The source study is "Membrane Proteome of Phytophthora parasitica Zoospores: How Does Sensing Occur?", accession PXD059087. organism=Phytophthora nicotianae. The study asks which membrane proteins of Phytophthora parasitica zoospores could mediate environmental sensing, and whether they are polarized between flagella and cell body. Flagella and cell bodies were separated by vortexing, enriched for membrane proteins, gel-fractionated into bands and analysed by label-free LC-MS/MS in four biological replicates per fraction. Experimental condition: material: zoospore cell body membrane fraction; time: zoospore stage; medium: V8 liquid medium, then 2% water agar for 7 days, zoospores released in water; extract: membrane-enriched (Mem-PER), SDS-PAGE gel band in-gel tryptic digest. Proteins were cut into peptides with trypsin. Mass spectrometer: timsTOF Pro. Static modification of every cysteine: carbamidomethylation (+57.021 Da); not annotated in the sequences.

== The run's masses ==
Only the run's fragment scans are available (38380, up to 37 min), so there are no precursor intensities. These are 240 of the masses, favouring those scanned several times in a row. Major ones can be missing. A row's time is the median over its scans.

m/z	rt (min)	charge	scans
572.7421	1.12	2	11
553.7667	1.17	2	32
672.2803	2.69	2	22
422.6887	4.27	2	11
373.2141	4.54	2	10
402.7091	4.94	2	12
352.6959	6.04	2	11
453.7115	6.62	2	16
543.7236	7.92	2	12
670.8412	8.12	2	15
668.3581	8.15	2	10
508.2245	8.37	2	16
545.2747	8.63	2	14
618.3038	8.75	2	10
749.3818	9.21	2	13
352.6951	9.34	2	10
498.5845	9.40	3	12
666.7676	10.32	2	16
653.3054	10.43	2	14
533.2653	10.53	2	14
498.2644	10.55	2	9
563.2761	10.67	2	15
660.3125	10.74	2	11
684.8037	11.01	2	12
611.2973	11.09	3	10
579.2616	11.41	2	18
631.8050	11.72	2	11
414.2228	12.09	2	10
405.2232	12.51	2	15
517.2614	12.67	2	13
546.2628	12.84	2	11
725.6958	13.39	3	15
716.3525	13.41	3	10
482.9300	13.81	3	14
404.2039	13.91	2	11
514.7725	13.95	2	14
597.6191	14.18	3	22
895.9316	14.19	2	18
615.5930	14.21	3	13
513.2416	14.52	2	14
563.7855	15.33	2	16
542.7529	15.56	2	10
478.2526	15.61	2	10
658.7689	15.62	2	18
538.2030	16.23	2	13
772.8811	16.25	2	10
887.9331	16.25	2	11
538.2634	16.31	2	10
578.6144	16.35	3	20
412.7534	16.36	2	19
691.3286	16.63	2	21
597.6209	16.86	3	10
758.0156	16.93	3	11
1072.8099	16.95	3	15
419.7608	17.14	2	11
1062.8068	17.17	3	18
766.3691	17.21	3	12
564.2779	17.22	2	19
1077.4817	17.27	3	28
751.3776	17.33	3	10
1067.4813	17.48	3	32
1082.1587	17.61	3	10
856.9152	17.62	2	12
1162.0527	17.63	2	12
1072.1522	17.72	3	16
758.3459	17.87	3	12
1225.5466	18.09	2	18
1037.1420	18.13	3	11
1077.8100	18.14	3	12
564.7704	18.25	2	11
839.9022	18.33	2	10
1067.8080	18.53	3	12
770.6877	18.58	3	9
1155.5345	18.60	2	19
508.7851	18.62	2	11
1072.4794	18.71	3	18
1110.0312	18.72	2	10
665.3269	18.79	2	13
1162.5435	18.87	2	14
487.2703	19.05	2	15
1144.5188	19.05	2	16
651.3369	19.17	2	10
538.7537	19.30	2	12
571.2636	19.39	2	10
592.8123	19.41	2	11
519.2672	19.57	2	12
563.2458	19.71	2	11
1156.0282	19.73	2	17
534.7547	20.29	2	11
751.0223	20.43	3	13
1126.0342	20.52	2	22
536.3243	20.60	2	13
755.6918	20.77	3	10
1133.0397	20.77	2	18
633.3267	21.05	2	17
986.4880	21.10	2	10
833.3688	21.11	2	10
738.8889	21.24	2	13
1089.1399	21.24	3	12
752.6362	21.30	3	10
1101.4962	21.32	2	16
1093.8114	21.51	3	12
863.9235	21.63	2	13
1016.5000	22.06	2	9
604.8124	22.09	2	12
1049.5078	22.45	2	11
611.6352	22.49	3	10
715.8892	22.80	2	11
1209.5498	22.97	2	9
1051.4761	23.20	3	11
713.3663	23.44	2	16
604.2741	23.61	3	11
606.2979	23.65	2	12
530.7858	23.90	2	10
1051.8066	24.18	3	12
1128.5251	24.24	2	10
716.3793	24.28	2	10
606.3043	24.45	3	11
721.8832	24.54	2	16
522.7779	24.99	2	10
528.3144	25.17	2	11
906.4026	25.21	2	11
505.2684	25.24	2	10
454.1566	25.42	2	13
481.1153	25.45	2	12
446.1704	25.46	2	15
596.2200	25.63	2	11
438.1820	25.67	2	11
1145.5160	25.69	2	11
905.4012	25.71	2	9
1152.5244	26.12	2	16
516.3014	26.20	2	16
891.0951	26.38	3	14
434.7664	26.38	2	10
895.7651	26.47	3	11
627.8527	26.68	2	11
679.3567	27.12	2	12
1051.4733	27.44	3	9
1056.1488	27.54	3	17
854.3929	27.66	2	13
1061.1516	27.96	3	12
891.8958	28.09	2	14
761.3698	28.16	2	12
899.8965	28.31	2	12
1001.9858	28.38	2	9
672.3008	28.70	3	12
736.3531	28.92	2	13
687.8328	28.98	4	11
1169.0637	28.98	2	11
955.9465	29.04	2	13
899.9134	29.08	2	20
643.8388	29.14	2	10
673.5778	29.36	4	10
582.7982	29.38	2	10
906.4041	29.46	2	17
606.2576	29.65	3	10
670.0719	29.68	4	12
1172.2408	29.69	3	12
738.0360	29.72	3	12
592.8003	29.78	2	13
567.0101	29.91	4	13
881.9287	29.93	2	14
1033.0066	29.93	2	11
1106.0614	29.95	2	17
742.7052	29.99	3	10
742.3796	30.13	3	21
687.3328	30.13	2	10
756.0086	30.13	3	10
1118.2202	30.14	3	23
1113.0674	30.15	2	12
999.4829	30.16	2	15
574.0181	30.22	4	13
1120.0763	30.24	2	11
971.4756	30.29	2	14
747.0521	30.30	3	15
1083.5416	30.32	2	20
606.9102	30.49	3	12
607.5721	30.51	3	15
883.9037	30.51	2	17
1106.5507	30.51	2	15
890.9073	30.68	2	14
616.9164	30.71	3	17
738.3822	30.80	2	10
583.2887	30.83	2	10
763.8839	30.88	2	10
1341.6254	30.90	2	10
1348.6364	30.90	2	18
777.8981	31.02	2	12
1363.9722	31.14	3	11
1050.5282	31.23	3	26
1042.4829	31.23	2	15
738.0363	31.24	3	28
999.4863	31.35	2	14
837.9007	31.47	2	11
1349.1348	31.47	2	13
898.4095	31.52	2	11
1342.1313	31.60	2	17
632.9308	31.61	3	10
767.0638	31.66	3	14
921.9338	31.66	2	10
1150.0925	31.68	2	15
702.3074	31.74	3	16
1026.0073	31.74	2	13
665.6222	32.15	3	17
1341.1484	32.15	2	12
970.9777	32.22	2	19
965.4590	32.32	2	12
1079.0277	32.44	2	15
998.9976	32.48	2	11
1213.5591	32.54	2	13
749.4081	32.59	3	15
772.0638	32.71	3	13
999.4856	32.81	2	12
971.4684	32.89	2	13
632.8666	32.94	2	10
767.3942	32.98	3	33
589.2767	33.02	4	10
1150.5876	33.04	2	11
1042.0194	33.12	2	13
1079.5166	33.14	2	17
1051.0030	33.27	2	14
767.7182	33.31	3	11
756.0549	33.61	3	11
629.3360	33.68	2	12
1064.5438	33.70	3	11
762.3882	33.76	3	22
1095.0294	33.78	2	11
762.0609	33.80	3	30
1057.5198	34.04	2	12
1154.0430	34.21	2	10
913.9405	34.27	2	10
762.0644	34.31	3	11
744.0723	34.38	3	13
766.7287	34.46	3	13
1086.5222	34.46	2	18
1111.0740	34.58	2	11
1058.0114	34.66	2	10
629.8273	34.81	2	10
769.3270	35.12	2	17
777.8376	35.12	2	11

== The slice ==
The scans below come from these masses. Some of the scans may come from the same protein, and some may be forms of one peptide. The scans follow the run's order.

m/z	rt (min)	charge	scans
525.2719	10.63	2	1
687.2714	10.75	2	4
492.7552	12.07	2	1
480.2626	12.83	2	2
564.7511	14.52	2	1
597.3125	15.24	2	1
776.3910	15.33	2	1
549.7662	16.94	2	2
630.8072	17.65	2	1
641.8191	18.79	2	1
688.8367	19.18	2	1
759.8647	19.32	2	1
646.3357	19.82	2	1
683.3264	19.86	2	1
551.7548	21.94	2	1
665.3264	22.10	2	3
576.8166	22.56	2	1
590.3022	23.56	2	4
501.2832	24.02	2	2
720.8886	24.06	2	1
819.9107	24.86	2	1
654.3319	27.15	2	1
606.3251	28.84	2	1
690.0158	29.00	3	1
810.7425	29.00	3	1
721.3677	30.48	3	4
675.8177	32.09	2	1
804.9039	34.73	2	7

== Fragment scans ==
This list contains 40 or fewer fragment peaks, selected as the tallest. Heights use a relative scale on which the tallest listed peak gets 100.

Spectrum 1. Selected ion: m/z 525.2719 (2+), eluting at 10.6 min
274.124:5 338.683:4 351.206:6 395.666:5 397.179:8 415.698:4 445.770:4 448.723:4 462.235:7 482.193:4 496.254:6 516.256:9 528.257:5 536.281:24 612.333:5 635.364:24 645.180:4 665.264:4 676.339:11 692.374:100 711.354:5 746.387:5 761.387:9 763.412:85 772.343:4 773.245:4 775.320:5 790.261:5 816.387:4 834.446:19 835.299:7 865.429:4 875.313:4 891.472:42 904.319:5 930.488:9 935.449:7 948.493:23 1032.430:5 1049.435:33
Peak assignments: y3 +GFK (351.21), y5 +GQ (536.28), y7 +GV (692.37), y8 +A (763.41), y9 +A (834.45), y10 +G (891.47), y11 +G (948.49), y4-NH3 (462.24), y8-NH3 (746.39), b7-H2O (496.25)
Possible sequences:
1. TGGAAGVGQGFK: near certain
From: Acyl-CoA dehydrogenase (L915_01971, W2HIV8)

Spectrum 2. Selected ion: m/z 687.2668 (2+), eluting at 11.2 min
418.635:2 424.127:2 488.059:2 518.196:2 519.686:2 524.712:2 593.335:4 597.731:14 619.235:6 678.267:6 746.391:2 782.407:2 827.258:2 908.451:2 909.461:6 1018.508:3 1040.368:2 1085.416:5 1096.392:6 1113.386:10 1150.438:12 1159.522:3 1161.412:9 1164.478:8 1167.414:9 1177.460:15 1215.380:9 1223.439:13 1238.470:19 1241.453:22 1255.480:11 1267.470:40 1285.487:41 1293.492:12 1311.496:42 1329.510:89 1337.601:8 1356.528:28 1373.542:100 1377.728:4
Peak assignments: no assignments
Possible sequences: none found

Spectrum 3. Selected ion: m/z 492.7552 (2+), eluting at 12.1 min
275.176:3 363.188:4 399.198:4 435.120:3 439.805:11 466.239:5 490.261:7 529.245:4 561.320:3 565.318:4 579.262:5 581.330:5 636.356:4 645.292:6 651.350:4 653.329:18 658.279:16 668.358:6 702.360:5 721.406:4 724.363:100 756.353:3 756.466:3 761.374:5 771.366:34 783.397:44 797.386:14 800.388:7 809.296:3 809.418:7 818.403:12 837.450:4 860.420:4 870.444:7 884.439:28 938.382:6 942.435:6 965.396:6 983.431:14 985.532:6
Peak assignments: y2 +QK (275.18), y4 +TN (490.26), y5 +Y (653.33), y6 +A (724.36), y7 +I (837.45)
Possible sequences:
1. FIAYTNQK: likely
From: ABC transporter domain-containing protein (L917_09000, W2L5M2), if the peptide is right

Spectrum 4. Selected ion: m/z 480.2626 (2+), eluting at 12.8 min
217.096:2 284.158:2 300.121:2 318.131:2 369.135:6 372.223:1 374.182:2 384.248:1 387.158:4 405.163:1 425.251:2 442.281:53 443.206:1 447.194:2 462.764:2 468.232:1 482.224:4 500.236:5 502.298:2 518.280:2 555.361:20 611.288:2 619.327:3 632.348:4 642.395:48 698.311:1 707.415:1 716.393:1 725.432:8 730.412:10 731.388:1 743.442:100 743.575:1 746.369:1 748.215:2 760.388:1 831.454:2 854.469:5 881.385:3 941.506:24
Peak assignments: y4 (442.28), y5 +L (555.36), y6 +S (642.40), y7 +T (743.44), y7++ (372.22), b3 +SET (318.13), b4 +S (405.16), y4-NH3 (425.25), y7-H2O (725.43), y8-H2O (854.47), b3-H2O (300.12), b5-H2O (500.24)
Possible sequences:
1. SETSLPVAR: near certain
From: Bromo domain-containing protein (AM588_10005688, A0A0W8DCW9)

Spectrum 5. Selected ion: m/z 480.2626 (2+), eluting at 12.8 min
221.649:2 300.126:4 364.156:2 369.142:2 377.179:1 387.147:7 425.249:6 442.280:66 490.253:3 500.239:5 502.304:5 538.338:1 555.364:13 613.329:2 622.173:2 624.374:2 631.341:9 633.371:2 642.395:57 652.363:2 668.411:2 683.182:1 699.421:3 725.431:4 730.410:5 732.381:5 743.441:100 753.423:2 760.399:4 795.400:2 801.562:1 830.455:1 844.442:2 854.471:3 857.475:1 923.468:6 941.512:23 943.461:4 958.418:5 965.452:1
The same precursor as scan 4 and at about the same time. Recurring here: scan 4's y4, y5, y6 and y7.
Peak assignments: y4 (442.28), y5 +L (555.36), y6 +S (642.40), y7 +T (743.44), y4-NH3 (425.25), y5-NH3 (538.34), y6-H2O (624.37), y7-H2O (725.43), y8-H2O (854.47), b4-H2O (387.15), b5-H2O (500.24)
Possible sequences:
1. SETSLPVAR: near certain
From: Bromo domain-containing protein (AM588_10005688, A0A0W8DCW9)

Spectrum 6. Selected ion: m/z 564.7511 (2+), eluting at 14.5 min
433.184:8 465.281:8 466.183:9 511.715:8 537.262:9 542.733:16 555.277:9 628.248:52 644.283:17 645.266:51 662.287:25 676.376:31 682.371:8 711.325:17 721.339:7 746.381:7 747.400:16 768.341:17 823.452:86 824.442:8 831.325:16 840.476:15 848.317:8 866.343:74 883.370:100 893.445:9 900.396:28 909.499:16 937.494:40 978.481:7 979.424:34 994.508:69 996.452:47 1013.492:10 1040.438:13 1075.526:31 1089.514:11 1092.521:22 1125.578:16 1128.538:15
Peak assignments: no assignments
Possible sequences: unassigned

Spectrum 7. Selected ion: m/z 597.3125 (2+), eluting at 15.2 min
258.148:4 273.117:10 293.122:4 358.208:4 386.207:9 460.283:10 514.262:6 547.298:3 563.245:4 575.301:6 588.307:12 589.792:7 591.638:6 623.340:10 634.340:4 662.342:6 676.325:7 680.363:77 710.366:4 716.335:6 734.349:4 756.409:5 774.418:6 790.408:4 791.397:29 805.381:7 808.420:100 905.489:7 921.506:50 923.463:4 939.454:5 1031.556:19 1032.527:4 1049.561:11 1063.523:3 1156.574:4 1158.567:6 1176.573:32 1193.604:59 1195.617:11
Peak assignments: y4 (460.28), y5 +Y (623.34), y6 +G (680.36), y7 +Q (808.42), y8 +I (921.51), y9 +Q (1049.56), b3 +SGQ (273.12), b4 +I (386.21), b5 +Q (514.26), b7 +GY (734.35), b8 +A (805.38), y2-H2O (258.15), y6-H2O (662.34), y7-H2O (790.41), y7-NH3 (791.40), y9-H2O (1031.56), y9-NH3 (1032.53), b7-H2O (716.34), a4 (358.21), parent-H2O++ (588.31)
Possible sequences:
1. SGQIQGYALEK: near certain
From: Bromo domain-containing protein (AM588_10005688, A0A0W8DCW9)

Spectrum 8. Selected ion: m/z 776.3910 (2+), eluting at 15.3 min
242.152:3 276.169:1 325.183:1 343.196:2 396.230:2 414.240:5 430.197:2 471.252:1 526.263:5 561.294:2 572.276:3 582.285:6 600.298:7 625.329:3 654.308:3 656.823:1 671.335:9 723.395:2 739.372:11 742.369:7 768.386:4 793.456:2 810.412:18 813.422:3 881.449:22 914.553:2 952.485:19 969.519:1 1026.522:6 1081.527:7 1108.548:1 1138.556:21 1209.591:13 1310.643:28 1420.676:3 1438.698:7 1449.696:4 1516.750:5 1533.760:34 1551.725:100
Peak assignments: y2 +TR (276.17), y4 +SY (526.26), y5 +V (625.33), y6 +N (739.37), y7 +A (810.41), y8 +A (881.45), y9 +A (952.49), y10 +E (1081.53), y11 +G (1138.56), y12 +A (1209.59), y13 +T (1310.64), y14 +Q (1438.70), b2 +LQ (242.15), b3 +T (343.20), b4 +A (414.24), b5 +G (471.25), b6 +E (600.30), b7 +A (671.34), b8 +A (742.37), b9 +A (813.42), b11 +NV (1026.52), y14-H2O (1420.68), b3-H2O (325.18), b4-H2O (396.23), b6-H2O (582.29), b7-NH3 (654.31)
Possible sequences:
1. LQTAGEAAANVSYTR: near certain
From: Acyl-CoA dehydrogenase (L915_01971, W2HIV8)

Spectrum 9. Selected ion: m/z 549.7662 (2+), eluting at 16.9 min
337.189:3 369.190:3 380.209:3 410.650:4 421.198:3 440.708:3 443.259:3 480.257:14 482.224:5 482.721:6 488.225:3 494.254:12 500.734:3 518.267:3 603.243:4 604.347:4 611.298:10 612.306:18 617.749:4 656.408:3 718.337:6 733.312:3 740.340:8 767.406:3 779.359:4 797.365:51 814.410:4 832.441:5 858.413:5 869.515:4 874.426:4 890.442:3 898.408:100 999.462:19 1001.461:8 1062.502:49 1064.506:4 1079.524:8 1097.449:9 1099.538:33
Peak assignments: y4 (480.26), y5 +M (611.30), y6 +E (740.34), y7 +G (797.37), y8 +T (898.41), y9 +T (999.46), y7-H2O (779.36), y8-H2O++ (440.71)
Possible sequences:
1. VTTGEMTFGR: near certain
From: ABC transporter domain-containing protein (L917_09000, W2L5M2)

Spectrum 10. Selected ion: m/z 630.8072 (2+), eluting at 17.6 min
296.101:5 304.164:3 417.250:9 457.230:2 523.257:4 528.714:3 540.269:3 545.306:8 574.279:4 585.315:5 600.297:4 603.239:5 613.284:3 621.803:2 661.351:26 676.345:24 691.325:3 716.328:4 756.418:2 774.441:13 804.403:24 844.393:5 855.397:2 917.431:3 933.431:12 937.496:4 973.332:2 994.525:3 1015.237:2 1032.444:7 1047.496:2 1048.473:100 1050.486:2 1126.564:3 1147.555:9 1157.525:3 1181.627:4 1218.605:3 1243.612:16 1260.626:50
Peak assignments: y2 +ER (304.16), y3 +L (417.25), y4 +Q (545.31), y5 +M (676.35), y6 +Q (804.40), y7 +E (933.43), y8 +D (1048.47), y9 +V (1147.56), y9++ (574.28), b4 (457.23), b6 +QM (716.33), b7 +Q (844.39), parent-H2O++ (621.80), parent (1260.63)
Possible sequences:
1. IVDEQMQLER: very likely
From: Acyl-CoA dehydrogenase (L915_01971, W2HIV8)

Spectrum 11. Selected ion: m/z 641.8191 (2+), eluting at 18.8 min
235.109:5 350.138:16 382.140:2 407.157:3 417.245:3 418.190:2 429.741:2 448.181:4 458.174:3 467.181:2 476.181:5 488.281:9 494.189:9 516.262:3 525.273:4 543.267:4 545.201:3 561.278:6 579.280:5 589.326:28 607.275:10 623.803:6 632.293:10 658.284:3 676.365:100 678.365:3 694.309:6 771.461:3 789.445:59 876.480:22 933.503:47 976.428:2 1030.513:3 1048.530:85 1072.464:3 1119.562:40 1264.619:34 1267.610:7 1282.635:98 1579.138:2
Peak assignments: y3 +ELR (417.25), y4 +A (488.28), y5 +T (589.33), y6 +S (676.37), y7 +I (789.45), y8 +S (876.48), y9 +G (933.50), y10 +D (1048.53), y11 +A (1119.56), b2 +YA (235.11), b3 +D (350.14), b4 +G (407.16), b5 +S (494.19), b6 +I (607.28), b7 +S (694.31), y8-H2O++ (429.74), y10-H2O (1030.51), y10-NH3++ (516.26), b5-H2O (476.18), a6 (579.28), parent (1282.64)
Possible sequences:
1. YADGSISTAELR: near certain
From: Succinate dehydrogenase [ubiquinone] flavoprotein subunit, mitochondrial (L917_00156, W2M498)

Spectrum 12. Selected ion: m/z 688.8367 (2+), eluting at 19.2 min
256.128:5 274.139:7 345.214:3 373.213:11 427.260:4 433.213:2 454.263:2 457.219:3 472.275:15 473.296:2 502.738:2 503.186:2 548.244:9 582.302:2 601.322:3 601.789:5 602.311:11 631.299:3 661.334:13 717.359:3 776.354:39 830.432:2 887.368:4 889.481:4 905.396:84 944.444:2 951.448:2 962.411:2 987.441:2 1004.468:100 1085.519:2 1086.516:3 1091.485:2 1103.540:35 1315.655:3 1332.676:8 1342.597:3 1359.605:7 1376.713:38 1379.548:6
Peak assignments: y4 (433.21), y5 +D (548.24), y6 +L (661.33), y7 +D (776.35), y8 +E (905.40), y9 +V (1004.47), y9++ (502.74), y10 +V (1103.54), b3 +SSV (274.14), b4 +V (373.21), b5 +V (472.28), b6 +E (601.32), b9 +DLD (944.44), y8-H2O (887.37), y9-NH3 (987.44), y10-H2O (1085.52), y10-NH3 (1086.52), b3-H2O (256.13), b5-H2O (454.26), a4 (345.21)
Possible sequences:
1. SSVVVEDLDSGNR: near certain
From: Bromo domain-containing protein (AM588_10005688, A0A0W8DCW9)

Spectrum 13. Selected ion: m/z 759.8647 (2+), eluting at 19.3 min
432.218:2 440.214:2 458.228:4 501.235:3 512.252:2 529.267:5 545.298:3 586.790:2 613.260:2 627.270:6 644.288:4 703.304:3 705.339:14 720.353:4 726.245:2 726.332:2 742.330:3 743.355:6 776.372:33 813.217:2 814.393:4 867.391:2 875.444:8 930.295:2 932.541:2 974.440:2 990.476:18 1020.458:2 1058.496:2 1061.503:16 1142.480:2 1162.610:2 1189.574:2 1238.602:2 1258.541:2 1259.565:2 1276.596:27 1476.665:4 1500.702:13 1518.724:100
Peak assignments: y4 (432.22), y5 +I (545.30), y6 +C (705.34), y7 +A (776.37), y8 +V (875.44), y9 +D (990.48), y10 +A (1061.50), y11 +Q (1189.57), y12 +S (1276.60), b4 (458.23), b5 +A (529.27), b6 +D (644.29), b7 +V (743.36), b8 +A (814.39), b9 +C (974.44), y12-NH3 (1259.57), b4-H2O (440.21), b6-NH3 (627.27), b7-NH3 (726.33), parent (1518.72)
Possible sequences:
1. LESQADVACIDAAR: near certain
From: Bromo domain-containing protein (AM588_10005688, A0A0W8DCW9)

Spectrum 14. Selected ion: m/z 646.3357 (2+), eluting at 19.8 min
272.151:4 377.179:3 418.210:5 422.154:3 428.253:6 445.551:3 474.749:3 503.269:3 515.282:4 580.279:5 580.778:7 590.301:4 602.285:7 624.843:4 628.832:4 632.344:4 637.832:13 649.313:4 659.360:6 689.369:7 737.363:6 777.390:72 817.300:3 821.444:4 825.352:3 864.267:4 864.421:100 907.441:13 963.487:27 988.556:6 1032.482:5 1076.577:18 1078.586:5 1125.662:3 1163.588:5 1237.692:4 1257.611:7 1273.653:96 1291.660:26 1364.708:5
Peak assignments: y3 +NER (418.21), y6 +PYV (777.39), y7 +S (864.42), y8 +V (963.49), y9 +L (1076.58), y10 +S (1163.59), b4 (428.25), b5 +S (515.28), parent-NH3++ (637.83), parent (1291.66), YVN internal (377.18)
Possible sequences:
1. QSLVSPYVNER: near certain
From: Bromo domain-containing protein (AM588_10005688, A0A0W8DCW9)

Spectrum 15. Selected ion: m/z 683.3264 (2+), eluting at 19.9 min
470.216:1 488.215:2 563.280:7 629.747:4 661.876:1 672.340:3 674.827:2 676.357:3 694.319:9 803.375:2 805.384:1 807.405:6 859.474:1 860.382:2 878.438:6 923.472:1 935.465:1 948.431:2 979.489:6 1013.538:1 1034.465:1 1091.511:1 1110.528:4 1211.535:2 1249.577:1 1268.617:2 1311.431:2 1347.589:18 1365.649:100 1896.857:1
Peak assignments: y7 (563.28), y8 +M (694.32), y9 +L (807.41), y10 +A (878.44), y11 +T (979.49), y12 +M (1110.53), b5 (488.22), b7 +AL (672.34), b8 +M (803.38), b11 +GSS (1034.47), parent (1365.65)
Possible sequences:
1. PGTMTALMGSSGAGK: near certain
From: ABC transporter domain-containing protein (L917_09000, W2L5M2)

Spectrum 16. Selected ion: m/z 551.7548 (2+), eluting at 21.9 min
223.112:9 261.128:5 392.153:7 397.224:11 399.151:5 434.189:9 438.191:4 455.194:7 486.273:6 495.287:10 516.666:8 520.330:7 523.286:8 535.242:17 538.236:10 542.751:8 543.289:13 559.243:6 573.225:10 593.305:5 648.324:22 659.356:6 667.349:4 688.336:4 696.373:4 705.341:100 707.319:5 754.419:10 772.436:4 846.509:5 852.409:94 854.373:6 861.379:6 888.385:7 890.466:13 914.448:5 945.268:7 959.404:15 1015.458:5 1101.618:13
Peak assignments: y4 (434.19), y5 +T (535.24), y6 +I (648.32), y7 +G (705.34), y8 +F (852.41), y9 +Y (1015.46), b4 (455.19), a2 (223.11), parent-H2O++ (542.75)
Possible sequences:
1. SYFGITGDDK: near certain
From: Bromo domain-containing protein (AM588_10005688, A0A0W8DCW9)

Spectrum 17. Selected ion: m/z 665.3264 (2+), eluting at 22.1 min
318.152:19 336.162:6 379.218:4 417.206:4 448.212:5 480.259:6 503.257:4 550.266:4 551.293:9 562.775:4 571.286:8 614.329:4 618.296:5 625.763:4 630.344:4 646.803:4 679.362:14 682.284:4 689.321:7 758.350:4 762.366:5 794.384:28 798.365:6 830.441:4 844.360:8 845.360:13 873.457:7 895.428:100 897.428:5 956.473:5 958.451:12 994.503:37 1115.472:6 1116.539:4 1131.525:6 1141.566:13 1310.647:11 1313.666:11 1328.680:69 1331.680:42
Peak assignments: y4 (480.26), y5 +A (551.29), y6 +Q (679.36), y7 +D (794.38), y8 +T (895.43), y8++ (448.21), y9 +V (994.50), y10 +F (1141.57), y10++ (571.29), b3 +STF (336.16), y10-NH3++ (562.78), b4-H2O (417.21)
Possible sequences:
1. STFVTDQATGFR: near certain
From: Aminopeptidase N (AM587_10005837, A0A0W8CAR2)

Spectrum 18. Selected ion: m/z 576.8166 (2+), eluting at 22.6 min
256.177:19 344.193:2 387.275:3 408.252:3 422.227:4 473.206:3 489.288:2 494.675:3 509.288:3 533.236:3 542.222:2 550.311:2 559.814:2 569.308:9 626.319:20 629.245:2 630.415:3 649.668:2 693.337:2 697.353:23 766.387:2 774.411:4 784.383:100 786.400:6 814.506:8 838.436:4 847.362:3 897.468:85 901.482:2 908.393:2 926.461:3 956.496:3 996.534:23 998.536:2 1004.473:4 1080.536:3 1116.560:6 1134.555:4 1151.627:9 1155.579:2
Peak assignments: y4 (422.23), y6 +GF (626.32), y7 +A (697.35), y8 +S (784.38), y9 +L (897.47), y10 +V (996.53), y8-H2O (766.39), b10-H2O (901.48)
Possible sequences:
1. GVVLSAGFSTSK: near certain
From: Bromo domain-containing protein (AM588_10005688, A0A0W8DCW9)

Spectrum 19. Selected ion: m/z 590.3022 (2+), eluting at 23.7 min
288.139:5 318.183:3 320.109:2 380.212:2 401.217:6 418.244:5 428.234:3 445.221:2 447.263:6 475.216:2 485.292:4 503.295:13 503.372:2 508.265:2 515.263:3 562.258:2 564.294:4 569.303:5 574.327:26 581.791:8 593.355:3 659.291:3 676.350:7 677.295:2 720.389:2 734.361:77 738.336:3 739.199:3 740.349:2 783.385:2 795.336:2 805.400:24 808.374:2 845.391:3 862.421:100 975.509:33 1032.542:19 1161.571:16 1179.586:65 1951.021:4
Peak assignments: y5 (503.30), y6 +A (574.33), y7 +C (734.36), y8 +A (805.40), y9 +G (862.42), y10 +L (975.51), y11 +G (1032.54), b3 +FGL (318.18), b7 (677.30), y5-H2O (485.29), y9-NH3 (845.39), b5-H2O (428.23), b7-H2O (659.29), parent-NH3++ (581.79)
Possible sequences:
1. FGLGACAGASLR: near certain
From: Acyl-CoA dehydrogenase (L915_01971, W2HIV8)

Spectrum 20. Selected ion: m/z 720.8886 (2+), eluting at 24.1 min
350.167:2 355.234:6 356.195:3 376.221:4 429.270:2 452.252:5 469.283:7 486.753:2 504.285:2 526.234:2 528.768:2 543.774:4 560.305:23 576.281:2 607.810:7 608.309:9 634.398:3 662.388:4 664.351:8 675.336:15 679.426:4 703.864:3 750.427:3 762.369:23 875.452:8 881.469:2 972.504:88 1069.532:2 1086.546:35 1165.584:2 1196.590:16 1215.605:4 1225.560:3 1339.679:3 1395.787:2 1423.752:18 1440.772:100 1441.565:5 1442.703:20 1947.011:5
Peak assignments: y4 (376.22), y6 +PS (560.31), y7 +D (675.34), y8 +S (762.37), y9 +L (875.45), y10 +P (972.50), y10++ (486.75), y11 +N (1086.55), y11++ (543.77), y12++ +Q (607.81), y13++ +L (664.35), b3 +LLQ (355.23), b4 +N (469.28), b6 +PL (679.43), b8 +SD (881.47), y11-NH3 (1069.53), y12-H2O (1196.59), b4-NH3 (452.25), b6-NH3 (662.39), parent (1440.77), LQN internal (356.20), y12++ isotope (608.31)
Possible sequences:
1. LLQNPLSDPSSAAK: near certain
From: Acyl-CoA dehydrogenase (L915_01971, W2HIV8)

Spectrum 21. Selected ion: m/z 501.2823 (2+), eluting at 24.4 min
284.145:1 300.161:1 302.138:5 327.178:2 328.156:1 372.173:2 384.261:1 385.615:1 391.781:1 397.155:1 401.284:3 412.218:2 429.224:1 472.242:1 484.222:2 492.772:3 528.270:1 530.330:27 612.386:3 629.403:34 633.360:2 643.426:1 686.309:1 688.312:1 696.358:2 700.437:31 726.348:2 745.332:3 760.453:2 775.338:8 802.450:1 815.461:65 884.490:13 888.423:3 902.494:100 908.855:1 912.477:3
Peak assignments: y3 +LLR (401.28), y4 +E (530.33), y5 +V (629.40), y6 +A (700.44), y7 +D (815.46), y8 +S (902.49), b3 +VSD (302.14), b5 +AV (472.24), y3-NH3 (384.26), y8-H2O (884.49), b7-H2O (696.36), parent-NH3++ (492.77)
Possible sequences:
1. VSDAVELLR: near certain
From: Bromo domain-containing protein (AM588_10005688, A0A0W8DCW9)

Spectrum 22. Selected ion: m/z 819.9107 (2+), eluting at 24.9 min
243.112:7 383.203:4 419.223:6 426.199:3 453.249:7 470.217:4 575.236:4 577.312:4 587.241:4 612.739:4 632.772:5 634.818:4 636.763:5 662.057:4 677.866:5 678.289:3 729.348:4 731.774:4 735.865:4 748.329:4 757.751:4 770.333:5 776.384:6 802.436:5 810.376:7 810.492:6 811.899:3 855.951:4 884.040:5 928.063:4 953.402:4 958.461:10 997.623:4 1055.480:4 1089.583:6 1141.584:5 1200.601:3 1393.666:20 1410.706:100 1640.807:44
Peak assignments: y4 (419.22), y12 (1410.71), b8 (958.46), y12-NH3 (1393.67), PQNL internal (453.25)
Possible sequences:
1. VEPQNLYNVYSQGK: toss-up
From: Magnesium transporter protein 1 (L914_16142, W2MLW7), if the peptide is right

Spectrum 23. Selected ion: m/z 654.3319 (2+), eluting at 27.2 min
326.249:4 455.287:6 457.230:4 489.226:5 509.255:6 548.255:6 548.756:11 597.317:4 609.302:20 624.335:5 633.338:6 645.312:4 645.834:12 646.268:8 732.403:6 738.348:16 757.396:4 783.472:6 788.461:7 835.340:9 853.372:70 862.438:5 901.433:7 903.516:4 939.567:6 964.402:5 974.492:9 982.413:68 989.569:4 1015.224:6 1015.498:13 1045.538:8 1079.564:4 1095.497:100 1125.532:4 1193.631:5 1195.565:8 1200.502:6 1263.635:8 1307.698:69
Peak assignments: y5 (609.30), y6 +E (738.35), y7 +D (853.37), y8 +E (982.41), y9 +L (1095.50), y9++ (548.26), b3 +LVL (326.25), b4 +E (455.29), y8-H2O (964.40), VLED internal (457.23)
Possible sequences:
1. LVLEDETFADR: likely
2. IVLEDETFADR: long shot
Leucine and isoleucine cannot be told apart here.
From: Aminopeptidase N (AM587_10005837, A0A0W8CAR2)

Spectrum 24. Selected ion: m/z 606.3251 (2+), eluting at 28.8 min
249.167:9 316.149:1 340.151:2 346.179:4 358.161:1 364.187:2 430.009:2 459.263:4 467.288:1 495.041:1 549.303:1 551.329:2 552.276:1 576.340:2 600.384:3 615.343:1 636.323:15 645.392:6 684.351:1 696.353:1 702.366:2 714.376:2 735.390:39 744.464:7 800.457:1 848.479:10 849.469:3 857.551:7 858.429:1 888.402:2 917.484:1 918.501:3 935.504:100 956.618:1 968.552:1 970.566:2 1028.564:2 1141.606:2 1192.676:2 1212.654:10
Peak assignments: y6 (636.32), y7 +V (735.39), y8 +I (848.48), y9 +S (935.50), b3 +YIS (364.19), b5 +IV (576.34), b3-H2O (346.18), b4-H2O (459.26), SLD internal (316.15)
Possible sequences:
1. YISIVSSLDSK: very likely
From: Aminopeptidase N (AM587_10005837, A0A0W8CAR2)

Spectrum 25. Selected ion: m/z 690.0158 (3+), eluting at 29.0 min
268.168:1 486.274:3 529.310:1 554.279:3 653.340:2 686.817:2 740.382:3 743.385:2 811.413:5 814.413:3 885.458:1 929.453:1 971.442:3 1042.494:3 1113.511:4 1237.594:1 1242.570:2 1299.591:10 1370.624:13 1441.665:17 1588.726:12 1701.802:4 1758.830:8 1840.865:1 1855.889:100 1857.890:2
Peak assignments: y5 (554.28), y6 +V (653.34), y7 +S (740.38), y8 +A (811.41), y9 +C (971.44), y10 +A (1042.49), y11 +A (1113.51), y12 +E (1242.57), y13 +G (1299.59), y14 +A (1370.62), y15 +A (1441.67), y16 +F (1588.73), y17 +L (1701.80), y18 +G (1758.83), y19 +P (1855.89), PGLFA internal (486.27)
Possible sequences:
1. IVPGLFAAGEAACASVHGANR: near certain
From: Succinate dehydrogenase [ubiquinone] flavoprotein subunit, mitochondrial (L917_00156, W2M498)

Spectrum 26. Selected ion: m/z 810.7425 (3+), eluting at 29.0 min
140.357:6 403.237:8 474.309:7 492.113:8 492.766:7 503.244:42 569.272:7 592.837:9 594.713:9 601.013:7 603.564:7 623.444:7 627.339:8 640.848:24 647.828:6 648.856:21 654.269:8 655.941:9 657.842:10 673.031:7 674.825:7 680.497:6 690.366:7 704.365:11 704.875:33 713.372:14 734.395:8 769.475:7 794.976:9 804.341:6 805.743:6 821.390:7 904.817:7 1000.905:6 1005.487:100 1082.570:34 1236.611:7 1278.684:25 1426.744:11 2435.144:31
Peak assignments: y9 (821.39), y11 +PS (1005.49), y11++ (503.24), y14++ +LTE (674.83), b11 (1082.57), b13++ +LT (648.86), b14++ +E (713.37), b7-H2O (704.37), b13-H2O (1278.68), IAAF internal (403.24)
Possible sequences:
1. LATGEHIAAFALTEPSSGSDAGSIK: toss-up
From: Acyl-CoA dehydrogenase (L915_01971, W2HIV8), if the peptide is right

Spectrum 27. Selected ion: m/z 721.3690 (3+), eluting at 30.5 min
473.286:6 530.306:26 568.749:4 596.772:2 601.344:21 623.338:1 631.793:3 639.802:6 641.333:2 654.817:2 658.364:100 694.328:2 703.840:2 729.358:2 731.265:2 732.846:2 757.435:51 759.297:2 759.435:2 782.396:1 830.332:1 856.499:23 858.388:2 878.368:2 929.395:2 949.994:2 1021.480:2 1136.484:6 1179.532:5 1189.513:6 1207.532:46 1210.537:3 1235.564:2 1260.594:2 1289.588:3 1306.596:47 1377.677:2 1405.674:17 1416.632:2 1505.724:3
Peak assignments: y5 (473.29), y6 +G (530.31), y7 +A (601.34), y8 +G (658.36), y9 +V (757.44), y10 +V (856.50), b6 (729.36), b9 +EYD (1136.48), b9++ (568.75), b10 +A (1207.53), b11 +V (1306.60), b12 +V (1405.67), y8-NH3 (641.33), b10-H2O (1189.51), b12-H2O++ (694.33), a10 (1179.53), a12 (1377.68)
Possible sequences:
1. YTIVDHEYDAVVVGAGGAGLR: near certain
From: Succinate dehydrogenase [ubiquinone] flavoprotein subunit, mitochondrial (L917_00156, W2M498)

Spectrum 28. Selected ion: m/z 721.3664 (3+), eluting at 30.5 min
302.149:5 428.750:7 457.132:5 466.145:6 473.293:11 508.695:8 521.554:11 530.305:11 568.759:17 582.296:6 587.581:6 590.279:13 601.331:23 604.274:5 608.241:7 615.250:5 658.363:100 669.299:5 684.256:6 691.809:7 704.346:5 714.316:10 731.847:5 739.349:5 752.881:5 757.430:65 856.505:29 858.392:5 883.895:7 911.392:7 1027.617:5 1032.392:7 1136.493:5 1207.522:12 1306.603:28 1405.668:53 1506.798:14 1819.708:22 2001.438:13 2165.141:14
The same precursor as scan 27 and at about the same time. Shared peaks include that scan's b10, b11, b12, y6, y7, y8, y9 and y10.
Peak assignments: y6 (530.31), y7 +A (601.33), y8 +G (658.36), y9 +V (757.43), y10 +V (856.51), y10++ (428.75), b7 (858.39), b9 +YD (1136.49), b9++ (568.76), b10 +A (1207.52), b10++ (604.27), b11 +V (1306.60), b12 +V (1405.67), b13++ +V (752.88)
Possible sequences:
1. YTIVDHEYDAVVVGAGGAGLR: very likely
From: Succinate dehydrogenase [ubiquinone] flavoprotein subunit, mitochondrial (L917_00156, W2M498)

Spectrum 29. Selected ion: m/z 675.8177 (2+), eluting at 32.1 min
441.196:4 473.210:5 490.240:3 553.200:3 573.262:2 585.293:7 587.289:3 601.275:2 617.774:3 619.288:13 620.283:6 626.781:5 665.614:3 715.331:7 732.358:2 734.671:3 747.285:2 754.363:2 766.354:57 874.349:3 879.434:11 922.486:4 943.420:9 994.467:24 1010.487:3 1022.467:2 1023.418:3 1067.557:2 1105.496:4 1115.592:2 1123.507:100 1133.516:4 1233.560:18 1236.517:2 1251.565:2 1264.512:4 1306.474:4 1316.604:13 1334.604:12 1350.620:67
Peak assignments: y3 +EWR (490.24), y4 +E (619.29), y5 +F (766.35), y6 +I (879.43), y7 +D (994.47), y8 +E (1123.51), y9 +Q (1251.57), b5 (585.29), b6 +F (732.36), y3-NH3 (473.21), y4-H2O (601.28), y8-H2O (1105.50), y9-H2O (1233.56), y9-NH3++ (617.77), b6-NH3 (715.33)
Possible sequences:
1. VQEDIFEEWR: near certain
From: Aminopeptidase N (AM587_10005837, A0A0W8CAR2)

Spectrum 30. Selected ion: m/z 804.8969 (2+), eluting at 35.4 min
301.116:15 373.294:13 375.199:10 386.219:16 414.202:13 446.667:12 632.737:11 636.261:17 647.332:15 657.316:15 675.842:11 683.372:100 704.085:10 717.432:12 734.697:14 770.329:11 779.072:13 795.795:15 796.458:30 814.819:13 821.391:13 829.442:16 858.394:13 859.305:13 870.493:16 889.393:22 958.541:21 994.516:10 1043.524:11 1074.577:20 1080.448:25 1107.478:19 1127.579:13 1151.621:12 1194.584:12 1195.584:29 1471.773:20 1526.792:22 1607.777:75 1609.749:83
Peak assignments: y3 +AER (375.20), y10 (1194.58), b3 +DAN (301.12), b4 +I (414.20), b8 (858.39), b7-NH3 (770.33), parent (1607.78), y10 isotope (1195.58)
Possible sequences:
1. DANIPFEAVEFAER selected as M+1: toss-up
From: a variant or close relative of ABC transporter domain-containing protein (L917_09000, W2L5M2), if the peptide is right

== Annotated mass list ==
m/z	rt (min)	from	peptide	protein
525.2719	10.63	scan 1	TGGAAGVGQGFK	Acyl-CoA dehydrogenase (W2HIV8)
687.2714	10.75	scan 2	unlabelled	-
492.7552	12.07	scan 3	FIAYTNQK (uncertain)	ABC transporter domain-containing protein (W2L5M2), if the peptide is right
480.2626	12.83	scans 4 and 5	SETSLPVAR	Bromo domain-containing protein (A0A0W8DCW9)
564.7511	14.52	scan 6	unlabelled	-
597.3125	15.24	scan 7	SGQIQGYALEK	Bromo domain-containing protein (A0A0W8DCW9)
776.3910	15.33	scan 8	LQTAGEAAANVSYTR	Acyl-CoA dehydrogenase (W2HIV8)
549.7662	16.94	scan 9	VTTGEMTFGR	ABC transporter domain-containing protein (W2L5M2)
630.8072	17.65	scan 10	IVDEQMQLER	Acyl-CoA dehydrogenase (W2HIV8)
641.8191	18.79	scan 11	YADGSISTAELR	Succinate dehydrogenase [ubiquinone] flavoprotein subunit, mitochondrial (W2M498)
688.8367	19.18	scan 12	SSVVVEDLDSGNR	Bromo domain-containing protein (A0A0W8DCW9)
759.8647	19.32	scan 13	LESQADVACIDAAR	Bromo domain-containing protein (A0A0W8DCW9)
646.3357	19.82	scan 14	QSLVSPYVNER	Bromo domain-containing protein (A0A0W8DCW9)
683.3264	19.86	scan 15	PGTMTALMGSSGAGK	ABC transporter domain-containing protein (W2L5M2)
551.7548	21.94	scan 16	SYFGITGDDK	Bromo domain-containing protein (A0A0W8DCW9)
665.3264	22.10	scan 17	STFVTDQATGFR	Aminopeptidase N (A0A0W8CAR2)
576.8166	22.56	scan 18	GVVLSAGFSTSK	Bromo domain-containing protein (A0A0W8DCW9)
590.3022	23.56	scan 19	FGLGACAGASLR	Acyl-CoA dehydrogenase (W2HIV8)
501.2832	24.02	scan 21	VSDAVELLR	Bromo domain-containing protein (A0A0W8DCW9)
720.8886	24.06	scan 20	LLQNPLSDPSSAAK	Acyl-CoA dehydrogenase (W2HIV8)
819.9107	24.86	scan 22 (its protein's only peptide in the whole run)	VEPQNLYNVYSQGK (uncertain)	Magnesium transporter protein 1 (W2MLW7), if the peptide is right (rests on one peptide)
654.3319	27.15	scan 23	LVLEDETFADR (I or L uncertain)	Aminopeptidase N (A0A0W8CAR2)
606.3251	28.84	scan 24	YISIVSSLDSK	Aminopeptidase N (A0A0W8CAR2)
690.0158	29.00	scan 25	IVPGLFAAGEAACASVHGANR	Succinate dehydrogenase [ubiquinone] flavoprotein subunit, mitochondrial (W2M498)
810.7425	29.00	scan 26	LATGEHIAAFALTEPSSGSDAGSIK (uncertain)	Acyl-CoA dehydrogenase (W2HIV8), if the peptide is right
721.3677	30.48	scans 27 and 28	YTIVDHEYDAVVVGAGGAGLR	Succinate dehydrogenase [ubiquinone] flavoprotein subunit, mitochondrial (W2M498)
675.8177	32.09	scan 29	VQEDIFEEWR	Aminopeptidase N (A0A0W8CAR2)
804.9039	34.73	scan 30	DANIPFEAVEFAER selected as M+1 (uncertain)	a variant or close relative of ABC transporter domain-containing protein (W2L5M2), if the peptide is right

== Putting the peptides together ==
- Scans 1, 8, 10, 19 and 20: 5 peptides of Acyl-CoA dehydrogenase (L915_01971, W2HIV8). These scans cover residues 20-34, 280-291, 302-313, 450-463 and 514-523 of its 610 residues. Scan 26 may belong here too.
- Scans 4, 5, 7, 12, 13, 14, 16, 18 and 21: 8 peptides of Bromo domain-containing protein (AM588_10005688, A0A0W8DCW9). These scans cover residues 822-833, 920-933, 1008-1018, 1069-1081, 1136-1144, 1376-1384 and 1685-1705 of its 1761 residues.
- Scans 9 and 15: 2 peptides of ABC transporter domain-containing protein (L917_09000, W2L5M2). These scans cover residues 250-259 and 782-796 of its 1099 residues. Scans 3 and 30 may belong here too.
- Scans 11, 25, 27 and 28: 3 peptides of Succinate dehydrogenase [ubiquinone] flavoprotein subunit, mitochondrial (L917_00156, W2M498). These scans cover residues 44-64, 430-450 and 500-511 of its 645 residues.
- Scans 17, 23, 24 and 29: 4 peptides of Aminopeptidase N (AM587_10005837, A0A0W8CAR2). These scans cover residues 1010-1032, 1035-1044 and 1053-1063 of its 1177 residues.